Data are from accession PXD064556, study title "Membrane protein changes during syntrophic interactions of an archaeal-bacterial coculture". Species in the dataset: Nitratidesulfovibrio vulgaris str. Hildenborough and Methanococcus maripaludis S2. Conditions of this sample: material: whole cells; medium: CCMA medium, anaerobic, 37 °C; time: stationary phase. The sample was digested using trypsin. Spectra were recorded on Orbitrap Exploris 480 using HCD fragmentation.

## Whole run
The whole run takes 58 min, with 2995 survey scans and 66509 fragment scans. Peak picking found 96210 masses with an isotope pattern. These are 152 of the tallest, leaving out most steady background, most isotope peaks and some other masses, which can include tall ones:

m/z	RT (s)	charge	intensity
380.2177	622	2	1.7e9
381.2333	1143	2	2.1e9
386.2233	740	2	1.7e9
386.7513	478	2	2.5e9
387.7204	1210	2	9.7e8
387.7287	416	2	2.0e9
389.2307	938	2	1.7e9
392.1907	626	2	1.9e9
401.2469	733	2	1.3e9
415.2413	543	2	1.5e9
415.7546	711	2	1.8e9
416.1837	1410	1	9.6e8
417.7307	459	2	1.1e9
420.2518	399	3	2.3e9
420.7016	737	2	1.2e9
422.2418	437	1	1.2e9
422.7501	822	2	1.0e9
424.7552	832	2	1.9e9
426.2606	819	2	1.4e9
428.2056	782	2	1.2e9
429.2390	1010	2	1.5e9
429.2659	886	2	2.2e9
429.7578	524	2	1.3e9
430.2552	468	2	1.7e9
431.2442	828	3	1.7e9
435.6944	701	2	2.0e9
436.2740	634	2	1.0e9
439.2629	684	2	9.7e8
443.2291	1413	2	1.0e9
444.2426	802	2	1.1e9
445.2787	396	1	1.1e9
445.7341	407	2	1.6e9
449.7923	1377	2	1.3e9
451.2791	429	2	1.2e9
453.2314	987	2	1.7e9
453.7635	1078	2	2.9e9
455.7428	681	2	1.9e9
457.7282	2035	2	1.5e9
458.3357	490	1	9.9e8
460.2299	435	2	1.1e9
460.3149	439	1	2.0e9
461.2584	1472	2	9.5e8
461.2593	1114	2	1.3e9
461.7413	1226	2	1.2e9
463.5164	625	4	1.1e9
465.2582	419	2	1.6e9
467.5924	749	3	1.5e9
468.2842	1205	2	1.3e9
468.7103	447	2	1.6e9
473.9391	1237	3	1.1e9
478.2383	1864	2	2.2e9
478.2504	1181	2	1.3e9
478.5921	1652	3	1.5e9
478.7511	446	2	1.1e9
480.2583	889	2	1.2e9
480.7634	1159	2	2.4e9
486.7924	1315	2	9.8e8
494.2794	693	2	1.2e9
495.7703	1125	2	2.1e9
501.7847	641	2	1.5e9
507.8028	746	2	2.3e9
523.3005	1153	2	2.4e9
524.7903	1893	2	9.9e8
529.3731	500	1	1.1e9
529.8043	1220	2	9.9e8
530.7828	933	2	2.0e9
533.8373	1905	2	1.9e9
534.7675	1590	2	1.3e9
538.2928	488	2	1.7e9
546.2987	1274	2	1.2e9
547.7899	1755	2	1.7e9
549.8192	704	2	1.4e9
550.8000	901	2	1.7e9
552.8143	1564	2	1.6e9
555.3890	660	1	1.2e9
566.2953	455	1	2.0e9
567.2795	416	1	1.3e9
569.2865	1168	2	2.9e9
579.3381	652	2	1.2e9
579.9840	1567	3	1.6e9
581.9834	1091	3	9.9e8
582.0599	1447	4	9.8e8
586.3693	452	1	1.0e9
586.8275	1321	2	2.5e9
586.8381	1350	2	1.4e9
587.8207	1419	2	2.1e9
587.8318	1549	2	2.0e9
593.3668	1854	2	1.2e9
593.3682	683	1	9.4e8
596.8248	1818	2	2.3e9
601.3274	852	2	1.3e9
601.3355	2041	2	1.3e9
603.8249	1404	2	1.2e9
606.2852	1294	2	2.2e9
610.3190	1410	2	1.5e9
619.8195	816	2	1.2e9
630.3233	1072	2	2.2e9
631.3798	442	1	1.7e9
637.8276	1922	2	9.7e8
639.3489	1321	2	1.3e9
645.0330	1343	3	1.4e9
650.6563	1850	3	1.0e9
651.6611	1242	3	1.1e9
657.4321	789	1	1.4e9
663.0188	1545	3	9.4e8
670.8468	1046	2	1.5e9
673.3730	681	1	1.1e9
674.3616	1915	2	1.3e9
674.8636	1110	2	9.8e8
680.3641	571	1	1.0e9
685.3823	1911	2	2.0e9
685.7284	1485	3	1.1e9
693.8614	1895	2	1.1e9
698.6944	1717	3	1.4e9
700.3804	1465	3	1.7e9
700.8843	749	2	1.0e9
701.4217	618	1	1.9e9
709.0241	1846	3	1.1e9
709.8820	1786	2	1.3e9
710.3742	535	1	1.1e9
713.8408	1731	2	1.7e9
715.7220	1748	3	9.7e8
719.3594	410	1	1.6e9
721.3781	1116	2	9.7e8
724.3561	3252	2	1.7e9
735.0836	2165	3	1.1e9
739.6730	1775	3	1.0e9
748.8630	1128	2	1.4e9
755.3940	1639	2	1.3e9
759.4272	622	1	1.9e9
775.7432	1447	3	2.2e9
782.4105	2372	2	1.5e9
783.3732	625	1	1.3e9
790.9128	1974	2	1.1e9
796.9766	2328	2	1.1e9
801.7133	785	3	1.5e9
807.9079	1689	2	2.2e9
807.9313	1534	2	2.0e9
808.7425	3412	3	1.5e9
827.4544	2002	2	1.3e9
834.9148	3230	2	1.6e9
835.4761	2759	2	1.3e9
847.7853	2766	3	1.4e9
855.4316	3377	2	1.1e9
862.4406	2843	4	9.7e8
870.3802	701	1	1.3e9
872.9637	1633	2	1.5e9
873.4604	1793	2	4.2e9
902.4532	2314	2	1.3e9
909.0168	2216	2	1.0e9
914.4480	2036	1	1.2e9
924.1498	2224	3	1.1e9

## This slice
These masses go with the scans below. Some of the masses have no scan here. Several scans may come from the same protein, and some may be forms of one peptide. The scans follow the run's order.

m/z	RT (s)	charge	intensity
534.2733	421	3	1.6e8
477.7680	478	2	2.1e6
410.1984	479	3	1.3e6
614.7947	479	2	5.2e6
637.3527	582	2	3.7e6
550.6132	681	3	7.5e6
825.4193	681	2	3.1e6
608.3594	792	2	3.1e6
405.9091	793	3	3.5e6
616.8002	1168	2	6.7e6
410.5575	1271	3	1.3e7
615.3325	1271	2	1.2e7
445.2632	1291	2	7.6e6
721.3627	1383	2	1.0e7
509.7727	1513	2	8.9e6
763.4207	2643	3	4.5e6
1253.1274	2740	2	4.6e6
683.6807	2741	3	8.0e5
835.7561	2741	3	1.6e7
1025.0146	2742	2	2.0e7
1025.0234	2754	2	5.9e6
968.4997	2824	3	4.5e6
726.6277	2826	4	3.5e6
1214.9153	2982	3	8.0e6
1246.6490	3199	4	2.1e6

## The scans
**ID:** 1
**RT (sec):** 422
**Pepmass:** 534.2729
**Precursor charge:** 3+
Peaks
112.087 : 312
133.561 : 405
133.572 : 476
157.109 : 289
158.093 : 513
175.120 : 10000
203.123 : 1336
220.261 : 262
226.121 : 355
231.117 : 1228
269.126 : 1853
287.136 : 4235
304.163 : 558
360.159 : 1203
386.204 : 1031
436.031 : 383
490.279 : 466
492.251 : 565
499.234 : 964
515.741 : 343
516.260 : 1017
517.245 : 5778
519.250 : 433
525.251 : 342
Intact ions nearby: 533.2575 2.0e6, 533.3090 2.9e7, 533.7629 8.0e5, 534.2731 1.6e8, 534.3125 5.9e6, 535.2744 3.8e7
Rank 1: unknown

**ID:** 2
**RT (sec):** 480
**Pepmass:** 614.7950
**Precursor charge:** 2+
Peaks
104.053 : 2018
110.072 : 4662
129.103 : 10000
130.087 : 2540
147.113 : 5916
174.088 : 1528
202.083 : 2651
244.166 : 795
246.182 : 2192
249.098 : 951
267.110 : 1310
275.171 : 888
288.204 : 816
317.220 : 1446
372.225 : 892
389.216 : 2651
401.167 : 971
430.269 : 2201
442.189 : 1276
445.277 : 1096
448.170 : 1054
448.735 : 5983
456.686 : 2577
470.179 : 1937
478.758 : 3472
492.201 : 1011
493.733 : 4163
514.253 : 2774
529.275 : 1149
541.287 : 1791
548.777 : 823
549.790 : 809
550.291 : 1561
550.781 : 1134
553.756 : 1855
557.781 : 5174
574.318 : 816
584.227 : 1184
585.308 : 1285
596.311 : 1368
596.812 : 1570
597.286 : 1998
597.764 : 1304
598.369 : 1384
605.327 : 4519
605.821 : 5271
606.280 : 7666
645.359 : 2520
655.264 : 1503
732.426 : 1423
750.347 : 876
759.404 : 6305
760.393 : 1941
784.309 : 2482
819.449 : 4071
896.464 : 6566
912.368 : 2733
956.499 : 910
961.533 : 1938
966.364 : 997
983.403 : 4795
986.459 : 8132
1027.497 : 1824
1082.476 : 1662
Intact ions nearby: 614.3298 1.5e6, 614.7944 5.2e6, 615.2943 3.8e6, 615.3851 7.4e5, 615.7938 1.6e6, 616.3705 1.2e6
Rank 1: NSMHNAEQAVK [99%]
Protein: Glyceraldehyde-3-phosphate ferredoxin oxidoreductase (MMP0945, Q6LYP3, Methanococcus maripaludis)
Fragment assignments:
| m/z | ion |
|---|---|
| 104.053 | imm(M) |
| 110.072 | imm(H) |
| 129.103 | y1-H2O |
| 130.087 | y1-NH3 |
| 147.113 | y1 |
| 174.088 | a2 |
| 202.083 | b2 |
| 246.182 | y2 |
| 317.220 | y3 |
| 442.189 | a4 |
| 445.277 | y4 |
| 448.170 | b8-NH3++ |
| 448.735 | y8++ |
| 456.686 | b8++ |
| 470.179 | b4 |
| 492.201 | b9++ |
| 514.253 | y9++ |
| 574.318 | y5 |
| 584.227 | b5 |
| 606.280 | parent-NH3++ |
| 645.359 | y6 |
| 655.264 | b6 |
| 759.404 | y7 |
| 784.309 | b7 |
| 896.464 | y8 |
| 912.368 | b8 |
| 966.364 | b9-NH3 |
| 983.403 | b9 |
| 1027.497 | y9 |
| 1082.476 | b10 |

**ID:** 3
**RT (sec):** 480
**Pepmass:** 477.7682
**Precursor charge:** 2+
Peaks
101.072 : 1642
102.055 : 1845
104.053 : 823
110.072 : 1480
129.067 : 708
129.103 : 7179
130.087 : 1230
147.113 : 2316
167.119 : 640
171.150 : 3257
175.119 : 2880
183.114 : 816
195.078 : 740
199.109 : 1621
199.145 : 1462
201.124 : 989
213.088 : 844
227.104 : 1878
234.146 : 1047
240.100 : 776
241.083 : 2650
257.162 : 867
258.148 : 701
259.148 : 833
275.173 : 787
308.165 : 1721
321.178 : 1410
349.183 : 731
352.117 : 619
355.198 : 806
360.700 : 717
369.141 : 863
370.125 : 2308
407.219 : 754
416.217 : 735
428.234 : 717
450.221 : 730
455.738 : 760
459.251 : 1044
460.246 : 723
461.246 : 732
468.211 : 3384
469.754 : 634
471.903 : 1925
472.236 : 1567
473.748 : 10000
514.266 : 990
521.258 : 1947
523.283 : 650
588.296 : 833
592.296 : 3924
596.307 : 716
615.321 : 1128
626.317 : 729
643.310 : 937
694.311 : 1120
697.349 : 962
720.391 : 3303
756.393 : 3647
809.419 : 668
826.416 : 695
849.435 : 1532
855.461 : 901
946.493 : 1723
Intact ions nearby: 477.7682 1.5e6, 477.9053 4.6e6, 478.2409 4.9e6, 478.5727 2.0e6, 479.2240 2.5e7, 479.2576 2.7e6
Rank 1: VVLEHTEK [99%]
Protein: Glyceraldehyde-3-phosphate ferredoxin oxidoreductase (MMP0945, Q6LYP3, Methanococcus maripaludis)
Fragment assignments:
| m/z | ion |
|---|---|
| 102.055 | imm(E) |
| 110.072 | imm(H) |
| 129.103 | y1-H2O |
| 130.087 | y1-NH3 |
| 147.113 | y1 |
| 171.150 | a2 |
| 199.145 | b2 |
| 258.148 | y2-H2O |
| 428.234 | y7++ |
| 514.266 | y4 |
| 643.310 | y5 |
| 756.393 | y6 |
| 855.461 | y7 |
Likely interfering peptide: QEEVPEKAAESSK [z=3] - y2 234.146, y3 321.178, y4 450.221, y5 521.258, y6 592.296, y7 720.391, y8 849.435, y9 946.493

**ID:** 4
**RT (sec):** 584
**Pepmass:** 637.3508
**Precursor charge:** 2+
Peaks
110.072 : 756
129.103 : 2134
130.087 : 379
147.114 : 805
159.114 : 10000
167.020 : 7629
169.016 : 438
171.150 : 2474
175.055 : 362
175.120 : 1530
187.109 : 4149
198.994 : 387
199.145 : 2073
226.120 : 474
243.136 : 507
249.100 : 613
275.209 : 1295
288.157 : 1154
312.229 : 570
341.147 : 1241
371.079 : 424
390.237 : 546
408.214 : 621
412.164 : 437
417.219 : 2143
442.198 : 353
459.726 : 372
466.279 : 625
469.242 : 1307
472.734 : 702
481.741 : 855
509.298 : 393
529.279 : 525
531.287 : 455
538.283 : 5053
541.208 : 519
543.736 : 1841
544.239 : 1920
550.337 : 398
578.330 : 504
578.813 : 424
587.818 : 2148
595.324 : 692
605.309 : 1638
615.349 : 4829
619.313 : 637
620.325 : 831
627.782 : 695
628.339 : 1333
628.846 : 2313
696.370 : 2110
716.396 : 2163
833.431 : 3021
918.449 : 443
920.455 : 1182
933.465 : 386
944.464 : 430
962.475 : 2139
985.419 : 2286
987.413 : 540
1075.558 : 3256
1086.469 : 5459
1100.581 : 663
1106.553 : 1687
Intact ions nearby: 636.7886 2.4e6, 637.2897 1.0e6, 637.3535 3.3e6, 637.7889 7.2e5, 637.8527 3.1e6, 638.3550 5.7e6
Against scan 3, this peptide measures about 319.17 Da heavier. The peaks in common include that scan's b2. Moved by the same mass, divided by the ion's charge: that scan's y1 to 466.279 (y3 here), y4 to 833.431 (y6 here), y5 to 962.475 (y7 here), y6 to 1075.558 (y8 here), y7++ to 587.818 (y9++ here).
Rank 1: VVLEHTEKYR [99%]
Protein: Glyceraldehyde-3-phosphate ferredoxin oxidoreductase (MMP0945, Q6LYP3, Methanococcus maripaludis)
Fragment assignments:
| m/z | ion |
|---|---|
| 110.072 | imm(H) |
| 171.150 | a2 |
| 175.120 | y1 |
| 199.145 | b2 |
| 312.229 | b3 |
| 408.214 | y6-H2O++ |
| 417.219 | y6++ |
| 466.279 | y3 |
| 472.734 | y7-H2O++ |
| 481.741 | y7++ |
| 529.279 | y8-H2O++ |
| 538.283 | y8++ |
| 550.337 | a5 |
| 578.330 | b5 |
| 578.813 | y9-H2O++ |
| 587.818 | y9++ |
| 595.324 | y4 |
| 696.370 | y5 |
| 833.431 | y6 |
| 944.464 | y7-H2O |
| 962.475 | y7 |
| 1075.558 | y8 |

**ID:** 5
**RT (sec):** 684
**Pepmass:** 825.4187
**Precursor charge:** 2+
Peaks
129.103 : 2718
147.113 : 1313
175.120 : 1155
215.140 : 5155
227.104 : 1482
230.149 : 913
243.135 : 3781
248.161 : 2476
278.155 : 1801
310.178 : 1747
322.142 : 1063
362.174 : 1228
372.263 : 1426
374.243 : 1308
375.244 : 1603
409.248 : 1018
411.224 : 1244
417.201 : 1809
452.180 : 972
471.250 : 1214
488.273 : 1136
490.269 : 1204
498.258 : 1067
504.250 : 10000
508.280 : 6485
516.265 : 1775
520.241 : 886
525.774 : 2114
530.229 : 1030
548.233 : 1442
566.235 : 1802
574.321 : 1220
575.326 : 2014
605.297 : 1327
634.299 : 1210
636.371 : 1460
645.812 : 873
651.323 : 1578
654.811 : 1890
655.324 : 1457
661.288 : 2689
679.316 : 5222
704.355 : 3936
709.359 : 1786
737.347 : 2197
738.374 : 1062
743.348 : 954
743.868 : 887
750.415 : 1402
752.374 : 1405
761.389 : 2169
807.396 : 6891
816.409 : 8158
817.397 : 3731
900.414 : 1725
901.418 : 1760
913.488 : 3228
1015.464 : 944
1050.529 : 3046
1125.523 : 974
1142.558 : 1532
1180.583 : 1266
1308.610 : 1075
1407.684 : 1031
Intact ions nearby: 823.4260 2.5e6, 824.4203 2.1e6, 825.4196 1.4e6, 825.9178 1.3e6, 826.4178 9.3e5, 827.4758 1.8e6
Rank 1: EIVEEHYNKPYTK [98%]
Protein: Glyceraldehyde-3-phosphate ferredoxin oxidoreductase (MMP0945, Q6LYP3, Methanococcus maripaludis)
Fragment assignments:
| m/z | ion |
|---|---|
| 129.103 | y1-H2O |
| 147.113 | y1 |
| 215.140 | a2 |
| 230.149 | y2-H2O |
| 243.135 | b2 |
| 248.161 | y2 |
| 362.174 | PYT internal |
| 411.224 | y3 |
| 471.250 | b4 |
| 490.269 | y4-H2O |
| 508.280 | y4 |
| 525.774 | y8++ |
| 636.371 | y5 |
| 645.812 | y10-H2O++ |
| 654.811 | y10++ |
| 704.355 | y11++ |
| 737.347 | b6 |
| 743.348 | b12-H2O++ |
| 750.415 | y6 |
| 752.374 | b12++ |
| 816.409 | parent-H2O++ |
| 900.414 | b7 |
| 901.418 | b7 isotope |
| 913.488 | y7 |
| 1050.529 | y8 |
| 1125.523 | b9-NH3 |
| 1142.558 | b9 |
| 1308.610 | y10 |
| 1407.684 | y11 |

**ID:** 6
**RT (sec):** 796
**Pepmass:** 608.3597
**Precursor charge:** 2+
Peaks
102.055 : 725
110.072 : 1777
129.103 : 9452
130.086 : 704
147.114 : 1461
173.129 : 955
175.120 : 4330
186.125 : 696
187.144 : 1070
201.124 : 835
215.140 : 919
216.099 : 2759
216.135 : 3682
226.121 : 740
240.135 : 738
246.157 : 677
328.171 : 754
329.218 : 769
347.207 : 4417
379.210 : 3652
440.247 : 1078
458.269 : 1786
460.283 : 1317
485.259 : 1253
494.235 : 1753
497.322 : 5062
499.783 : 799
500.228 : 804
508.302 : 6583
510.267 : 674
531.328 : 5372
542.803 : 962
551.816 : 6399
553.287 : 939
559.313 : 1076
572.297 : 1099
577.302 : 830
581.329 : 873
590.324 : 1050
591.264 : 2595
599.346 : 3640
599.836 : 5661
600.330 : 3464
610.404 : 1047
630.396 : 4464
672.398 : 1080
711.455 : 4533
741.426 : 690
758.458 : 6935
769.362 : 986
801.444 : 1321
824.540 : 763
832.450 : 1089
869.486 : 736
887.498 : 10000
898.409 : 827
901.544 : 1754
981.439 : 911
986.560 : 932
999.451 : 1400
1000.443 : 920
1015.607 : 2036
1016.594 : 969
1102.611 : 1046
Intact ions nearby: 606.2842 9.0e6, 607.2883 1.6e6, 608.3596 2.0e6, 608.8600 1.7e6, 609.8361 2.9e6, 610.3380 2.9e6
Rank 1: ISKEQVATIAR [99%]
Protein: Aspartyl/glutamyl-tRNA(Asn/Gln) amidotransferase subunit C (gatC, Q72DX0, Nitratidesulfovibrio vulgaris)
Fragment assignments:
| m/z | ion |
|---|---|
| 102.055 | imm(E) |
| 173.129 | a2 |
| 175.120 | y1 |
| 187.144 | TI-CO internal |
| 201.124 | b2 |
| 215.140 | TI internal |
| 216.135 | SK internal |
| 246.157 | y2 |
| 329.218 | b3 |
| 440.247 | b4-H2O |
| 458.269 | b4 |
| 460.283 | y4 |
| 499.783 | y9-NH3++ |
| 508.302 | y9++ |
| 531.328 | y5 |
| 542.803 | y10-H2O++ |
| 551.816 | y10++ |
| 599.346 | parent-H2O++ |
| 599.836 | parent-NH3++ |
| 630.396 | y6 |
| 741.426 | y7-NH3 |
| 758.458 | y7 |
| 869.486 | y8-H2O |
| 887.498 | y8 |
| 1015.607 | y9 |
| 1102.611 | y10 |

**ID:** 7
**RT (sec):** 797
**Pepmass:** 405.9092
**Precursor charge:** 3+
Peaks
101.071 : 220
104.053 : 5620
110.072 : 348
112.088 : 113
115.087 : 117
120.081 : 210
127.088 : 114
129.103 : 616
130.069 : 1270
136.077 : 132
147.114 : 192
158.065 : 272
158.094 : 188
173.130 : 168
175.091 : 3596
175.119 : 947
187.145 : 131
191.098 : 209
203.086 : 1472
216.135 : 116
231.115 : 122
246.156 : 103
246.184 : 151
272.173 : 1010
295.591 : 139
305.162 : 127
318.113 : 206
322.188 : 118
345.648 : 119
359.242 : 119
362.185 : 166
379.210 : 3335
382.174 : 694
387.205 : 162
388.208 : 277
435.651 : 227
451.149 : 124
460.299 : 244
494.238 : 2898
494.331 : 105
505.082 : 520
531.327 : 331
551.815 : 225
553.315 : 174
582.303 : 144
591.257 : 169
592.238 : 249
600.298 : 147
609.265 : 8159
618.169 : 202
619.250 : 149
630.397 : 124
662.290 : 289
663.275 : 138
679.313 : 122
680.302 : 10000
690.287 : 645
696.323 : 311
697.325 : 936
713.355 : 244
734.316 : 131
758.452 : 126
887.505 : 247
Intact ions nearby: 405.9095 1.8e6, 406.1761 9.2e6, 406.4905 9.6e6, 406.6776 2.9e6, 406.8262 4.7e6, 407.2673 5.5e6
The same neutral mass as scan 6, at another charge and at about the same time. The peaks in common include that scan's y1, y2, y5, y6, y7, y8 and y10++.
Rank 1: ISKEQVATIAR [90%]
Protein: Aspartyl/glutamyl-tRNA(Asn/Gln) amidotransferase subunit C (gatC, Q72DX0, Nitratidesulfovibrio vulgaris)
Fragment assignments:
| m/z | ion |
|---|---|
| 101.071 | imm(Q) |
| 112.088 | imm(R-NH3) |
| 158.094 | y1-NH3 |
| 173.130 | a2 |
| 175.119 | y1 |
| 246.156 | y2 |
| 359.242 | y3 |
| 531.327 | y5 |
| 551.815 | y10++ |
| 630.397 | y6 |
| 758.452 | y7 |
| 887.505 | y8 |

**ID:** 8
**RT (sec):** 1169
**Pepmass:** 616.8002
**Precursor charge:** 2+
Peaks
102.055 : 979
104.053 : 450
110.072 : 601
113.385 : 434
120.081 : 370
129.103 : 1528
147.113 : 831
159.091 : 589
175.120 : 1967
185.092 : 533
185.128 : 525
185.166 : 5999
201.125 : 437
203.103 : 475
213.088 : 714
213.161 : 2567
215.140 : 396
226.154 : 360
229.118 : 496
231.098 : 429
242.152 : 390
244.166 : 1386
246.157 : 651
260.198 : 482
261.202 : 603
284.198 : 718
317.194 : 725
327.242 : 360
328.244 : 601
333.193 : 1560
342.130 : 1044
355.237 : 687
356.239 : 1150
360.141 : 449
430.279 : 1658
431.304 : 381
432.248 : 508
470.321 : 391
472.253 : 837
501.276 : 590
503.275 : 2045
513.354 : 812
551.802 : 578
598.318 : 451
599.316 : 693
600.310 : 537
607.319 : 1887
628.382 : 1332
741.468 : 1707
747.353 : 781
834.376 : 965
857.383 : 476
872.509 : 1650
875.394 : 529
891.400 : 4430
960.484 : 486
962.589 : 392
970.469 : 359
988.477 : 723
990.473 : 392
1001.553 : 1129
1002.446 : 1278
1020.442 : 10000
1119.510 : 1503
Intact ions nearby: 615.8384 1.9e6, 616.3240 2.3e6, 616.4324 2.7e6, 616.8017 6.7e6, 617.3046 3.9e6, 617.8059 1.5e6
Rank 1: IVEGSEDWAAR [99%]
Protein: Glyceraldehyde-3-phosphate ferredoxin oxidoreductase (MMP0945, Q6LYP3, Methanococcus maripaludis)
Fragment assignments:
| m/z | ion |
|---|---|
| 102.055 | imm(E) |
| 159.091 | imm(W) |
| 175.120 | y1 |
| 185.166 | a2 |
| 201.125 | VE-CO internal |
| 213.161 | b2 |
| 229.118 | VE internal |
| 246.157 | y2 |
| 317.194 | y3 |
| 503.275 | y4 |
| 834.376 | y7 |
| 891.400 | y8 |
| 1020.442 | y9 |
| 1119.510 | y10 |
Likely interfering peptide: ETEMIDRLPK [z=2] - y1 147.113, b2 231.098, y2 244.166, b3 360.141, y4 513.354, y5 628.382, y6 741.468, y7 872.509, b7 875.394, b8 988.477, y8 1001.553

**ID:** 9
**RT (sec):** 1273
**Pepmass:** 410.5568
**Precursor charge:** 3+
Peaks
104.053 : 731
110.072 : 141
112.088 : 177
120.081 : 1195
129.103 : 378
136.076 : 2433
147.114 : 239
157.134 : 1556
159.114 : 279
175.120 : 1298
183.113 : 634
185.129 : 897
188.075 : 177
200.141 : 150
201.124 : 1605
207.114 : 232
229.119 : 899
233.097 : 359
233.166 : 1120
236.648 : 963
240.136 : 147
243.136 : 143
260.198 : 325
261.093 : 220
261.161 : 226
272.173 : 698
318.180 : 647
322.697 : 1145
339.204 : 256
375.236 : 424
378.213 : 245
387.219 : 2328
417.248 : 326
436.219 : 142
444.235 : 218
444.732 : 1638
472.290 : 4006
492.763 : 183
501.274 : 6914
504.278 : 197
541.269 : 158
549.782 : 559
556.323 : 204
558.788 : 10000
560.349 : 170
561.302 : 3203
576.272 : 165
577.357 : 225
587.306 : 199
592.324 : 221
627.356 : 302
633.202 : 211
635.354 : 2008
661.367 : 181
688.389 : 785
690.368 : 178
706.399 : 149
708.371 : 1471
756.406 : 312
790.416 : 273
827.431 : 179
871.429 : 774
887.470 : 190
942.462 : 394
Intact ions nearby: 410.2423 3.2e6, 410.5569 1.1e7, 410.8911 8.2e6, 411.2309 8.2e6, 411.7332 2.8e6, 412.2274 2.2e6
Rank 1: LDLDEARLER [99%]
Protein: Aspartyl/glutamyl-tRNA(Asn/Gln) amidotransferase subunit C (gatC, Q72DX0, Nitratidesulfovibrio vulgaris)
Fragment assignments:
| m/z | ion |
|---|---|
| 112.088 | imm(R-NH3) |
| 175.120 | y1 |
| 201.124 | a2 |
| 229.119 | b2 |
| 243.136 | LE internal |
| 322.697 | y5++ |
| 378.213 | y6-H2O++ |
| 387.219 | y6++ |
| 417.248 | y3 |
| 436.219 | y7-NH3++ |
| 444.732 | y7++ |
| 492.763 | y8-NH3++ |
| 501.274 | y8++ |
| 549.782 | y9-H2O++ |
| 556.323 | y4-NH3 |
| 558.788 | y9++ |
| 627.356 | y5-NH3 |
| 756.406 | y6-NH3 |
| 871.429 | y7-NH3 |

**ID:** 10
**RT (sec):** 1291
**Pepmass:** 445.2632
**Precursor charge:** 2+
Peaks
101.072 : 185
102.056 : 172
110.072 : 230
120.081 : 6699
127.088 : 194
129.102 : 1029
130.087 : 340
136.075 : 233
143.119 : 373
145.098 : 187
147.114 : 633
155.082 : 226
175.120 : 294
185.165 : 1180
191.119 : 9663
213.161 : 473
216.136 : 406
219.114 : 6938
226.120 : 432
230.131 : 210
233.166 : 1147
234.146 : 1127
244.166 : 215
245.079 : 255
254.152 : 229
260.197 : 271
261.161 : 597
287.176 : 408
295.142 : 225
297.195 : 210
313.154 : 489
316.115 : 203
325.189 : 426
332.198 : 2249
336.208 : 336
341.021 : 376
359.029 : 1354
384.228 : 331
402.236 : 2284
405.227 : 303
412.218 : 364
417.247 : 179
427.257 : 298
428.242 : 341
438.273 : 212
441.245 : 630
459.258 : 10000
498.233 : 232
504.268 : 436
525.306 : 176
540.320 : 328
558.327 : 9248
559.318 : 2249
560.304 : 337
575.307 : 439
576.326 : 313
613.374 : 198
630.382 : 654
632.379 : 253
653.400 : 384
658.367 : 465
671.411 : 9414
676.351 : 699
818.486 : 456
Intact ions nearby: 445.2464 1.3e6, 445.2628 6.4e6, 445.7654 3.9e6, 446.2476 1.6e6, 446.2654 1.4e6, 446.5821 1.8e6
Rank 1: AFLVGPASK [99%]
Protein: Glyceraldehyde-3-phosphate ferredoxin oxidoreductase (MMP0945, Q6LYP3, Methanococcus maripaludis)
Fragment assignments:
| m/z | ion |
|---|---|
| 120.081 | imm(F) |
| 127.088 | GP-CO internal |
| 129.102 | y1-H2O |
| 130.087 | y1-NH3 |
| 147.114 | y1 |
| 155.082 | GP internal |
| 185.165 | LV-CO internal |
| 191.119 | a2 |
| 213.161 | LV internal |
| 216.136 | y2-H2O |
| 219.114 | b2 |
| 226.120 | GPA internal |
| 230.131 | y5++ |
| 233.166 | FL-CO internal |
| 234.146 | y2 |
| 254.152 | VGP internal |
| 261.161 | FL internal |
| 287.176 | y3-H2O |
| 313.154 | GPAS internal |
| 325.189 | VGPA internal |
| 332.198 | b3 |
| 336.208 | y7++ |
| 384.228 | y4-H2O |
| 402.236 | y4 |
| 441.245 | y5-H2O |
| 459.258 | y5 |
| 540.320 | y6-H2O |
| 558.327 | y6 |
| 653.400 | y7-H2O |
| 671.411 | y7 |
| 818.486 | y8 |

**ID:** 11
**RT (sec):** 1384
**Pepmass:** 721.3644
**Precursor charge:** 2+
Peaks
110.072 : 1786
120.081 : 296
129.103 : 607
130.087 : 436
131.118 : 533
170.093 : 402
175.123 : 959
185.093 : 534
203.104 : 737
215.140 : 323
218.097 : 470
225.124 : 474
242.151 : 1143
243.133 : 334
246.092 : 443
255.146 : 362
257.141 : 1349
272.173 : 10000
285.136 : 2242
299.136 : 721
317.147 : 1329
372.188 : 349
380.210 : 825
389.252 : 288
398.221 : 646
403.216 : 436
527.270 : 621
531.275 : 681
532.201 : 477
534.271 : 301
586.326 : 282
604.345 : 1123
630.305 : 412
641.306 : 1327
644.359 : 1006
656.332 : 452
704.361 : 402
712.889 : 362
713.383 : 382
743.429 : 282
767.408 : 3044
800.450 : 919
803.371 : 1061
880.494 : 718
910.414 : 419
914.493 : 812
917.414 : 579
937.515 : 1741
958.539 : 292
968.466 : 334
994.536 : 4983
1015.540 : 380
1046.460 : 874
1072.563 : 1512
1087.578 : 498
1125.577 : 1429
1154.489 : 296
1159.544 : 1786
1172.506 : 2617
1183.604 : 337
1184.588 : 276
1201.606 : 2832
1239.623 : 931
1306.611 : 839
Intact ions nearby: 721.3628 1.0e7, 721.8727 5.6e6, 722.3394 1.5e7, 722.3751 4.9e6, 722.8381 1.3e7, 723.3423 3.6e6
Rank 1: TTNMGGIYSQTIR [99%]
Protein: Glyceraldehyde-3-phosphate ferredoxin oxidoreductase (MMP0945, Q6LYP3, Methanococcus maripaludis)
Fragment assignments:
| m/z | ion |
|---|---|
| 185.093 | b2-H2O |
| 203.104 | b2 |
| 246.092 | MGG internal |
| 299.136 | b3-H2O |
| 317.147 | b3 |
| 389.252 | y3 |
| 604.345 | y5 |
| 767.408 | y6 |
| 880.494 | y7 |
| 937.515 | y8 |
| 994.536 | y9 |
| 1125.577 | y10 |
| 1239.623 | y11 |
Likely interfering peptide: HFIENPGDFDPR [z=2] - y2 272.173, b2 285.136, b3 398.221, y4 534.271, b5 641.306, y7 803.371, b8 910.414, y8 917.414, y9 1046.460, y10 1159.544, b10 1172.506, y11 1306.611

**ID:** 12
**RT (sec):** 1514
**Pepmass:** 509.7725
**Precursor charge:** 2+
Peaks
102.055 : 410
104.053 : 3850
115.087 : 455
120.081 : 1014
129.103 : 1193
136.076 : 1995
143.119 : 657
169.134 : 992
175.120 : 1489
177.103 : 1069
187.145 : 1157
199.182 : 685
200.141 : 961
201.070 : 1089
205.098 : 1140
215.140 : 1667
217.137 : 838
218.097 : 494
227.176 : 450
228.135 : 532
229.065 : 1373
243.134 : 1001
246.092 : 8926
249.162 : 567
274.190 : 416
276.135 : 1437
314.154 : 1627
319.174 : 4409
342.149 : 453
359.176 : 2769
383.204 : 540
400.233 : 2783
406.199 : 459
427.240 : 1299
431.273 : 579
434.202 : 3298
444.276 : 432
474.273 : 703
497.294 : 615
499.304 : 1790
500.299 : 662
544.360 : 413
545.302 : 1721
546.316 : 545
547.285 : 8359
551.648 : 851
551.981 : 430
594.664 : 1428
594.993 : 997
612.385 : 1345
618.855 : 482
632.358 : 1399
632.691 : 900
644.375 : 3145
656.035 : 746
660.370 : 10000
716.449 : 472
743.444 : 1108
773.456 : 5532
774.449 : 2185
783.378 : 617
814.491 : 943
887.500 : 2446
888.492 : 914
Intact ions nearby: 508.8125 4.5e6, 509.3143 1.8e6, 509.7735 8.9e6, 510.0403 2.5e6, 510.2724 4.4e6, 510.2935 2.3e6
Rank 1: MNILIDGSR [99%]
Protein: Glyceraldehyde-3-phosphate ferredoxin oxidoreductase (MMP0945, Q6LYP3, Methanococcus maripaludis)
Fragment assignments:
| m/z | ion |
|---|---|
| 104.053 | imm(M) |
| 175.120 | y1 |
| 199.182 | IL-CO internal |
| 200.141 | NI-CO internal |
| 218.097 | a2 |
| 227.176 | IL internal |
| 228.135 | NI internal |
| 229.065 | b2-NH3 |
| 246.092 | b2 |
| 319.174 | y3 |
| 342.149 | b3-NH3 |
| 359.176 | b3 |
| 434.202 | y4 |
| 547.285 | y5 |
| 660.370 | y6 |
| 773.456 | y7 |
| 887.500 | y8 |
Likely interfering peptide: ELYIVPGAR [z=2] - b2 243.134, y4 400.233, b3 406.199, y5 499.304, y6 612.385

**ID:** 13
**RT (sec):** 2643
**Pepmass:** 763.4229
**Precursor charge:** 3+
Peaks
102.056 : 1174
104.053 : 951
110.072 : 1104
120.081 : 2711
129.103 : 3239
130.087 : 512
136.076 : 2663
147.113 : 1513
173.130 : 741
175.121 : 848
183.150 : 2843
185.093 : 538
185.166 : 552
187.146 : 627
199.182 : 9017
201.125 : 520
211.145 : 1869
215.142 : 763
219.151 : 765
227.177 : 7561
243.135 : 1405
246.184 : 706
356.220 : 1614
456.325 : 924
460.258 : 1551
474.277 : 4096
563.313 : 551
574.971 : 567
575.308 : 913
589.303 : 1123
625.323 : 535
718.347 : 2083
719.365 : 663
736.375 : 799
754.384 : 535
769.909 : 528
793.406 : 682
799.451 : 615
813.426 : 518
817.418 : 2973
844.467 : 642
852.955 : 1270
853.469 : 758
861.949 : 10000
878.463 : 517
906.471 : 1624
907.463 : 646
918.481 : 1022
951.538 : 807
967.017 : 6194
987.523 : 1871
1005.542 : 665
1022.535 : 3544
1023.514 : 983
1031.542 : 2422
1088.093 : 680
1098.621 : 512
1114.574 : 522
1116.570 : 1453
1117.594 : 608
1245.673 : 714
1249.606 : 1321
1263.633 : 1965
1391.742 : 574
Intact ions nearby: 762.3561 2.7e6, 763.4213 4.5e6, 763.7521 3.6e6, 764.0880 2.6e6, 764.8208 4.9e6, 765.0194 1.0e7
Rank 1: unknown

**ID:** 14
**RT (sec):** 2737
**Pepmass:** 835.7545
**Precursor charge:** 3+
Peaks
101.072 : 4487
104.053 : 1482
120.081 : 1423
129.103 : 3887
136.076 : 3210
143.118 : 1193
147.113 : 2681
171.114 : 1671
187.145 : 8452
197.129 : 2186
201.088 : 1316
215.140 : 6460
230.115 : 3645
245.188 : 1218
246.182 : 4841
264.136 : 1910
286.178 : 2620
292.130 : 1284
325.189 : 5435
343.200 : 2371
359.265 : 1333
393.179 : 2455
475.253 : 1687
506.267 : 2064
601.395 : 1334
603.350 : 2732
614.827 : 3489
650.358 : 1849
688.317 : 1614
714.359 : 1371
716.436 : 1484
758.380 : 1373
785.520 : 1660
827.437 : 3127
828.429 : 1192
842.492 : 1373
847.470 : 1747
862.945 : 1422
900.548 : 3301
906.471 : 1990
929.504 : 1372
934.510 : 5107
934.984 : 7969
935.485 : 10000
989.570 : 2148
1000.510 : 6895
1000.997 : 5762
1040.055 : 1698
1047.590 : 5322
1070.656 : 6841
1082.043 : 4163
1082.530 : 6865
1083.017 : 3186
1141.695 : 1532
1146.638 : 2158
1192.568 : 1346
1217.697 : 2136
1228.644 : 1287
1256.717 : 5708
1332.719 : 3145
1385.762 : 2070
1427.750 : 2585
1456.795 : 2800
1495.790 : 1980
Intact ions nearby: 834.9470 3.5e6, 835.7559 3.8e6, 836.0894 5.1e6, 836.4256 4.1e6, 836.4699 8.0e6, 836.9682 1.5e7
Rank 1: ITQYMGSASAYDAVLSMIKNDVK [99%]
Protein: ATPase domain protein (DVU_1109, Q72D22, Nitratidesulfovibrio vulgaris)
Fragment assignments:
| m/z | ion |
|---|---|
| 101.072 | imm(Q) |
| 104.053 | imm(M) |
| 129.103 | y1-H2O |
| 136.076 | imm(Y) |
| 143.118 | AV-CO internal |
| 147.113 | y1 |
| 171.114 | AV internal |
| 187.145 | a2 |
| 197.129 | b2-H2O |
| 215.140 | b2 |
| 230.115 | TQ internal |
| 246.182 | y2 |
| 264.136 | QY-CO internal |
| 292.130 | QY internal |
| 325.189 | b3-H2O |
| 343.200 | b3 |
| 393.179 | TQY internal |
| 475.253 | y4 |
| 506.267 | b4 |
| 603.350 | y5 |
| 716.436 | y6 |
| 827.437 | y15++ |
| 847.470 | y7 |
| 862.945 | y16++ |
| 906.471 | y17++ |
| 934.510 | y8 |
| 934.984 | y18++ |
| 935.485 | y18++ isotope |
| 1000.510 | y19++ |
| 1047.590 | y9 |
| 1082.043 | y20++ |
| 1217.697 | y11 |
| 1332.719 | y12 |
| 1495.790 | y13 |
Likely interfering peptide: TLAENAGLDAIEILVK [z=2] - b3 286.178, y3 359.265, y5 601.395, y7 785.520, y8 900.548, y10 1070.656, y11 1141.695

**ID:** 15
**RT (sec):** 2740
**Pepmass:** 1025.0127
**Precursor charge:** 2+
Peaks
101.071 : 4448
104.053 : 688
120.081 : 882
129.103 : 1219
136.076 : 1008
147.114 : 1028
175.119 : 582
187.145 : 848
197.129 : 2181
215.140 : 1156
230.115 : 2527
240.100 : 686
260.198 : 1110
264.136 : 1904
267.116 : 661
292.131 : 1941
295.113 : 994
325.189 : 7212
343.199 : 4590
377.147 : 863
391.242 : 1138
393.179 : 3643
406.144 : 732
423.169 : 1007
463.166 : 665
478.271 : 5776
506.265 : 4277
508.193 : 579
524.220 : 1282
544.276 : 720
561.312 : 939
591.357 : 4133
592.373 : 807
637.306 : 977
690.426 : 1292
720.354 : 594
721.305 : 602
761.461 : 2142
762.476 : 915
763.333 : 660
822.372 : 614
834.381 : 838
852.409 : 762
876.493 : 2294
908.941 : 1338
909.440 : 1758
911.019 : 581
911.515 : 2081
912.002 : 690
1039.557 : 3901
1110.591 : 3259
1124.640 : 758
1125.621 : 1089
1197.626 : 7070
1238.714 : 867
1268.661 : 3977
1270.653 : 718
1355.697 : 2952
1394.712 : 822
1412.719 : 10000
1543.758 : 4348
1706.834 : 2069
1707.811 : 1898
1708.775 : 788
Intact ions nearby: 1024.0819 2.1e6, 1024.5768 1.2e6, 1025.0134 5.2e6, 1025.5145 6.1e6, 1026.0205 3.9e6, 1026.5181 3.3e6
Relative to scan 14, the neutral mass is about 456.23 Da lighter. Shared peaks include scan 14's b2, b3, b4 and y1. Moved by the same mass: scan 14's y6 to 260.198 (y2 here), y7 to 391.242 (y3 here), y8 to 478.271 (y4 here), y9 to 591.357 (y5 here), y11 to 761.461 (y7 here).
Rank 1: ITQYMGSASAYDAVLSMIK [99%]
Protein: ATPase domain protein (DVU_1109, Q72D22, Nitratidesulfovibrio vulgaris)
Fragment assignments:
| m/z | ion |
|---|---|
| 101.071 | imm(Q) |
| 104.053 | imm(M) |
| 129.103 | y1-H2O |
| 136.076 | imm(Y) |
| 147.114 | y1 |
| 187.145 | a2 |
| 197.129 | b2-H2O |
| 215.140 | b2 |
| 230.115 | TQ internal |
| 260.198 | y2 |
| 264.136 | QY-CO internal |
| 267.116 | YM-CO internal |
| 292.131 | QY internal |
| 295.113 | YM internal |
| 325.189 | b3-H2O |
| 343.199 | b3 |
| 391.242 | y3 |
| 393.179 | TQY internal |
| 478.271 | y4 |
| 506.265 | b4 |
| 524.220 | TQYM internal |
| 591.357 | y5 |
| 637.306 | b5 |
| 690.426 | y6 |
| 761.461 | y7 |
| 834.381 | b8-H2O |
| 876.493 | y8 |
| 908.941 | y17-H2O++ |
| 909.440 | y17-NH3++ |
| 1039.557 | y9 |
| 1110.591 | y10 |
| 1197.626 | y11 |
| 1268.661 | y12 |
| 1355.697 | y13 |
| 1394.712 | y14-H2O |
| 1412.719 | y14 |
| 1543.758 | y15 |
| 1706.834 | y16 |

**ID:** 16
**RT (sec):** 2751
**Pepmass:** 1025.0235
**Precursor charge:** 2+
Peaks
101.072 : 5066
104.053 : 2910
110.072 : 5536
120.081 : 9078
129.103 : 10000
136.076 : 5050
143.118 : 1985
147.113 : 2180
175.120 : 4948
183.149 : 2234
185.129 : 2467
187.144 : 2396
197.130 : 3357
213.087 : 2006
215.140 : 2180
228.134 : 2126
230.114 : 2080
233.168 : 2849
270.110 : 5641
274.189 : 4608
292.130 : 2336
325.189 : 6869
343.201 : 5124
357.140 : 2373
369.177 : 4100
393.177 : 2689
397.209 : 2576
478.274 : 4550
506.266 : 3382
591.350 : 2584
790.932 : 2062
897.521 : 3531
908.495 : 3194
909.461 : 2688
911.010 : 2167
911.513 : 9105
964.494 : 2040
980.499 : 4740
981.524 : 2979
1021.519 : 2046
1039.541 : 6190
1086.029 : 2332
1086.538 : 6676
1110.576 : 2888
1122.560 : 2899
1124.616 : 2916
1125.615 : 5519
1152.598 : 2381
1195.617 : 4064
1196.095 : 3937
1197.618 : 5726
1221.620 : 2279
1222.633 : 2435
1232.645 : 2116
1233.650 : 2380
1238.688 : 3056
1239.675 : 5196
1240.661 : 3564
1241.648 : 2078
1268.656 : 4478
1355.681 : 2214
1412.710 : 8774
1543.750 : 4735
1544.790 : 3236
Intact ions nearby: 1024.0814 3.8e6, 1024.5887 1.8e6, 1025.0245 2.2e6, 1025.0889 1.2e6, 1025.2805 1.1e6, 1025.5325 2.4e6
Same precursor as scan 15 and at about the same time. Recurring here: scan 15's y5, y9, y10, y11, y12, y13, y14 and y15.
Rank 1: ITQYMGSASAYDAVLSMIK [90%]
Protein: ATPase domain protein (DVU_1109, Q72D22, Nitratidesulfovibrio vulgaris)
Fragment assignments:
| m/z | ion |
|---|---|
| 101.072 | imm(Q) |
| 104.053 | imm(M) |
| 129.103 | y1-H2O |
| 136.076 | imm(Y) |
| 147.113 | y1 |
| 187.144 | a2 |
| 197.130 | b2-H2O |
| 215.140 | b2 |
| 230.114 | ASA internal |
| 325.189 | b3-H2O |
| 343.201 | b3 |
| 393.177 | TQY internal |
| 478.274 | y4 |
| 506.266 | b4 |
| 591.350 | y5 |
| 1021.519 | y9-H2O |
| 1039.541 | y9 |
| 1110.576 | y10 |
| 1197.618 | y11 |
| 1268.656 | y12 |
| 1355.681 | y13 |
| 1412.710 | y14 |
| 1543.750 | y15 |

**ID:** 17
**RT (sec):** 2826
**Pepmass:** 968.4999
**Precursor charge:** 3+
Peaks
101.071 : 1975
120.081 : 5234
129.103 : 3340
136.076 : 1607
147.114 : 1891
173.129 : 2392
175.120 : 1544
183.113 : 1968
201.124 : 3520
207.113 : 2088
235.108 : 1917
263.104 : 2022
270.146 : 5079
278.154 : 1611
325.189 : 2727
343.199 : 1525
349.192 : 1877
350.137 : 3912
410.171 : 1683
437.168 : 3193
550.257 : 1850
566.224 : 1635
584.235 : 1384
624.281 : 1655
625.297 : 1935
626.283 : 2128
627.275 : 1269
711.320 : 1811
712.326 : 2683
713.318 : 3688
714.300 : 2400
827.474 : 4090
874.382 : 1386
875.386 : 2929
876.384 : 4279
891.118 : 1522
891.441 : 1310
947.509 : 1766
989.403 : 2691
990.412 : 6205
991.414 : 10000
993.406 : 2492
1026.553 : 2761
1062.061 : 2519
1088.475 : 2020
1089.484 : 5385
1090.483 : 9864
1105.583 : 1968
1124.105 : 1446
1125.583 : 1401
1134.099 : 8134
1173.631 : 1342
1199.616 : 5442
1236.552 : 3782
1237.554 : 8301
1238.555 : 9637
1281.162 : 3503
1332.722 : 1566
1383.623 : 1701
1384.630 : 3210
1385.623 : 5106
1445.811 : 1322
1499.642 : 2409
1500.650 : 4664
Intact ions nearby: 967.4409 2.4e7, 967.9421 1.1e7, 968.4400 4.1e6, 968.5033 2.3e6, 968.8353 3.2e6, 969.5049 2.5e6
Relative to scan 14, this peptide measures about 398.24 Da heavier. Recurring here: scan 14's b3. Shifted by that mass, divided by the ion's charge: that scan's y8 to 1332.722 (y11 here), y9 to 1445.811 (y12 here), y15++ to 1026.553 (y18++ here), y16++ to 1062.061 (y19++ here), y17++ to 1105.583 (y20++ here).
Rank 1: ITQYMGSASAYDAVLSMIKNDVKEIR [90%]
Protein: ATPase domain protein (DVU_1109, Q72D22, Nitratidesulfovibrio vulgaris)
Fragment assignments:
| m/z | ion |
|---|---|
| 101.071 | imm(Q) |
| 136.076 | imm(Y) |
| 175.120 | y1 |
| 325.189 | b3-H2O |
| 343.199 | b3 |
| 947.509 | y16++ |
| 1026.553 | y18++ |
| 1062.061 | y19++ |
| 1105.583 | y20++ |
| 1125.583 | y21-NH3++ |
| 1134.099 | y21++ |
| 1199.616 | y22++ |
| 1281.162 | y23++ |
| 1332.722 | y11 |
| 1445.811 | y12 |

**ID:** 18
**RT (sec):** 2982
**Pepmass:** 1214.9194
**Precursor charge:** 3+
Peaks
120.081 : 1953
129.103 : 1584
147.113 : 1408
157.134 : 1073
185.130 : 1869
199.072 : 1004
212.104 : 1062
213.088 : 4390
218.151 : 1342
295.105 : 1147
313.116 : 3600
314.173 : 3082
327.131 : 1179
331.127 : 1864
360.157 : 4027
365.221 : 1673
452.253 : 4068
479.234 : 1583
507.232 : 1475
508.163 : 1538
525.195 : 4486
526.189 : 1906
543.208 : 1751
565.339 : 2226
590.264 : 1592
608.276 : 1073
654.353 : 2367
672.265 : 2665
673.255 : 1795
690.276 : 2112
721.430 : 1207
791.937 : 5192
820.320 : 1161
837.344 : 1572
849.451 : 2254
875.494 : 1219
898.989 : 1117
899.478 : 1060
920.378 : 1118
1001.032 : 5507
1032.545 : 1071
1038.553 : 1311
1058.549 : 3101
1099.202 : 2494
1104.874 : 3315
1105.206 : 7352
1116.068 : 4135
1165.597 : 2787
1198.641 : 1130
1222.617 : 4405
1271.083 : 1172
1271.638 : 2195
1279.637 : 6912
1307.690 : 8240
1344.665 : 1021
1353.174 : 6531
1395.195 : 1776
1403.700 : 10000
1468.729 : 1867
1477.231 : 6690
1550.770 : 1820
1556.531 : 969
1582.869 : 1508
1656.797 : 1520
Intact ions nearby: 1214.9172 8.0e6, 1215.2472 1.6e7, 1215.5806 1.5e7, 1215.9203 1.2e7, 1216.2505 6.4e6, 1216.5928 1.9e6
Rank 1: ESNPDFFTFNNVDDGFVDIRDFQTTGVISFAK [99%]
Protein: ATPase domain protein (DVU_1109, Q72D22, Nitratidesulfovibrio vulgaris)
Fragment assignments:
| m/z | ion |
|---|---|
| 120.081 | imm(F) |
| 129.103 | y1-H2O |
| 147.113 | y1 |
| 199.072 | b2-H2O |
| 212.104 | NP internal |
| 213.088 | PD internal |
| 218.151 | y2 |
| 313.116 | b3-H2O |
| 327.131 | NPD internal |
| 331.127 | b3 |
| 360.157 | PDF internal |
| 365.221 | y3 |
| 452.253 | y4 |
| 525.195 | b5-H2O |
| 543.208 | b5 |
| 565.339 | y5 |
| 608.276 | PDFFT internal |
| 672.265 | b6-H2O |
| 673.255 | b6-NH3 |
| 690.276 | b6 |
| 721.430 | y7 |
| 791.937 | y14++ |
| 820.320 | b7-NH3 |
| 837.344 | b7 |
| 849.451 | y15++ |
| 898.989 | y16++ |
| 920.378 | b8-H2O |
| 1001.032 | y18++ |
| 1058.549 | y19++ |
| 1104.874 | y29+++ |
| 1105.206 | y29+++ isotope |
| 1116.068 | y20++ |
| 1165.597 | y21++ |
| 1222.617 | y22++ |
| 1279.637 | y23++ |
| 1344.665 | y24-NH3++ |
| 1353.174 | y24++ |
| 1395.195 | y25-NH3++ |
| 1403.700 | y25++ |
| 1468.729 | y26-NH3++ |
| 1477.231 | y26++ |
| 1550.770 | y27++ |
| 1582.869 | y14 |
| 1656.797 | y29++ |

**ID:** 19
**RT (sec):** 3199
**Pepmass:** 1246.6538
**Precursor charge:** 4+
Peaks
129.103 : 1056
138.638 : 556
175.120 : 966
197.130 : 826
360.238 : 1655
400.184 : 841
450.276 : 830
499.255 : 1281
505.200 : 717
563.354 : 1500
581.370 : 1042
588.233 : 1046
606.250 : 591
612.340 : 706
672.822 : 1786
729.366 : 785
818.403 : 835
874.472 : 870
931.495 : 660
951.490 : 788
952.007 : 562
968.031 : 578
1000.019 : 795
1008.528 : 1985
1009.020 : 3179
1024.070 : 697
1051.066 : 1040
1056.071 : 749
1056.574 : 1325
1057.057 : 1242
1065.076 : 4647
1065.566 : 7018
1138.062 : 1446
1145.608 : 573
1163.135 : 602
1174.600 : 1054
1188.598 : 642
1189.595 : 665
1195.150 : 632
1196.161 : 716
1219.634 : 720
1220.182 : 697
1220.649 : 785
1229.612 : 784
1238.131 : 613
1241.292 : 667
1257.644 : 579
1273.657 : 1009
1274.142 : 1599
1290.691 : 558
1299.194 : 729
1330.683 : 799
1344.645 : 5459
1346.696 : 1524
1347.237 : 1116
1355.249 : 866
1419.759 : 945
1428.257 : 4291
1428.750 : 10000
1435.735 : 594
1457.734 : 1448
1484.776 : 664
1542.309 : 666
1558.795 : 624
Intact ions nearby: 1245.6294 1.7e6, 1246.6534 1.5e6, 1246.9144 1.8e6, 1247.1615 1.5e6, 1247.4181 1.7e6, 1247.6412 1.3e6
Rank 1: unassigned

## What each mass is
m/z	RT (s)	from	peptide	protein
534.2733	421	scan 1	unassigned	-
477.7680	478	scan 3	VVLEHTEK	Glyceraldehyde-3-phosphate ferredoxin oxidoreductase (Q6LYP3)
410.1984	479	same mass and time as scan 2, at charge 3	NSMHNAEQAVK	Glyceraldehyde-3-phosphate ferredoxin oxidoreductase (Q6LYP3)
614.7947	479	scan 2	NSMHNAEQAVK	Glyceraldehyde-3-phosphate ferredoxin oxidoreductase (Q6LYP3)
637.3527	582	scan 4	VVLEHTEKYR	Glyceraldehyde-3-phosphate ferredoxin oxidoreductase (Q6LYP3)
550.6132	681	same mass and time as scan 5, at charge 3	EIVEEHYNKPYTK	Glyceraldehyde-3-phosphate ferredoxin oxidoreductase (Q6LYP3)
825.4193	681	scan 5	EIVEEHYNKPYTK	Glyceraldehyde-3-phosphate ferredoxin oxidoreductase (Q6LYP3)
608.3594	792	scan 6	ISKEQVATIAR	gatC
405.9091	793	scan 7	ISKEQVATIAR	gatC
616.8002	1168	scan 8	IVEGSEDWAAR	Glyceraldehyde-3-phosphate ferredoxin oxidoreductase (Q6LYP3)
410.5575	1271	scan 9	LDLDEARLER	gatC
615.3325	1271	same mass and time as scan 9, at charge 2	LDLDEARLER	gatC
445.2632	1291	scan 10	AFLVGPASK	Glyceraldehyde-3-phosphate ferredoxin oxidoreductase (Q6LYP3)
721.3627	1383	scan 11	TTNMGGIYSQTIR	Glyceraldehyde-3-phosphate ferredoxin oxidoreductase (Q6LYP3)
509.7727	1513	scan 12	MNILIDGSR	Glyceraldehyde-3-phosphate ferredoxin oxidoreductase (Q6LYP3)
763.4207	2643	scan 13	unassigned	-
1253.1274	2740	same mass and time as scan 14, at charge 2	ITQYMGSASAYDAVLSMIKNDVK	ATPase domain protein (Q72D22)
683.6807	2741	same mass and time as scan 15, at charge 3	ITQYMGSASAYDAVLSMIK	ATPase domain protein (Q72D22)
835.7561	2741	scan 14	ITQYMGSASAYDAVLSMIKNDVK	ATPase domain protein (Q72D22)
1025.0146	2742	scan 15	ITQYMGSASAYDAVLSMIK	ATPase domain protein (Q72D22)
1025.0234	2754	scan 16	ITQYMGSASAYDAVLSMIK	ATPase domain protein (Q72D22)
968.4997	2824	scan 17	ITQYMGSASAYDAVLSMIKNDVKEIR	ATPase domain protein (Q72D22)
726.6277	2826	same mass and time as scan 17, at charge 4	ITQYMGSASAYDAVLSMIKNDVKEIR	ATPase domain protein (Q72D22)
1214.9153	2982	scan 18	ESNPDFFTFNNVDDGFVDIRDFQTTGVISFAK	ATPase domain protein (Q72D22)
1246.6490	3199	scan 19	unassigned	-

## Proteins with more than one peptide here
- Scans 2, 3, 4, 5, 8, 10, 11 and 12: 8 peptides of Glyceraldehyde-3-phosphate ferredoxin oxidoreductase (MMP0945, Q6LYP3, Methanococcus maripaludis). These scans cover residues 1-9, 146-167, 171-181, 211-233 and 394-404 of its 613 residues.
- Scans 6, 7 and 9: 2 peptides of Aspartyl/glutamyl-tRNA(Asn/Gln) amidotransferase subunit C (gatC, Q72DX0, Nitratidesulfovibrio vulgaris). These scans cover residues 3-13 and 17-26 of its 94 residues.
- Scans 14, 15, 16, 17 and 18: 4 peptides of ATPase domain protein (DVU_1109, Q72D22, Nitratidesulfovibrio vulgaris). These scans cover residues 243-300 of its 340 residues.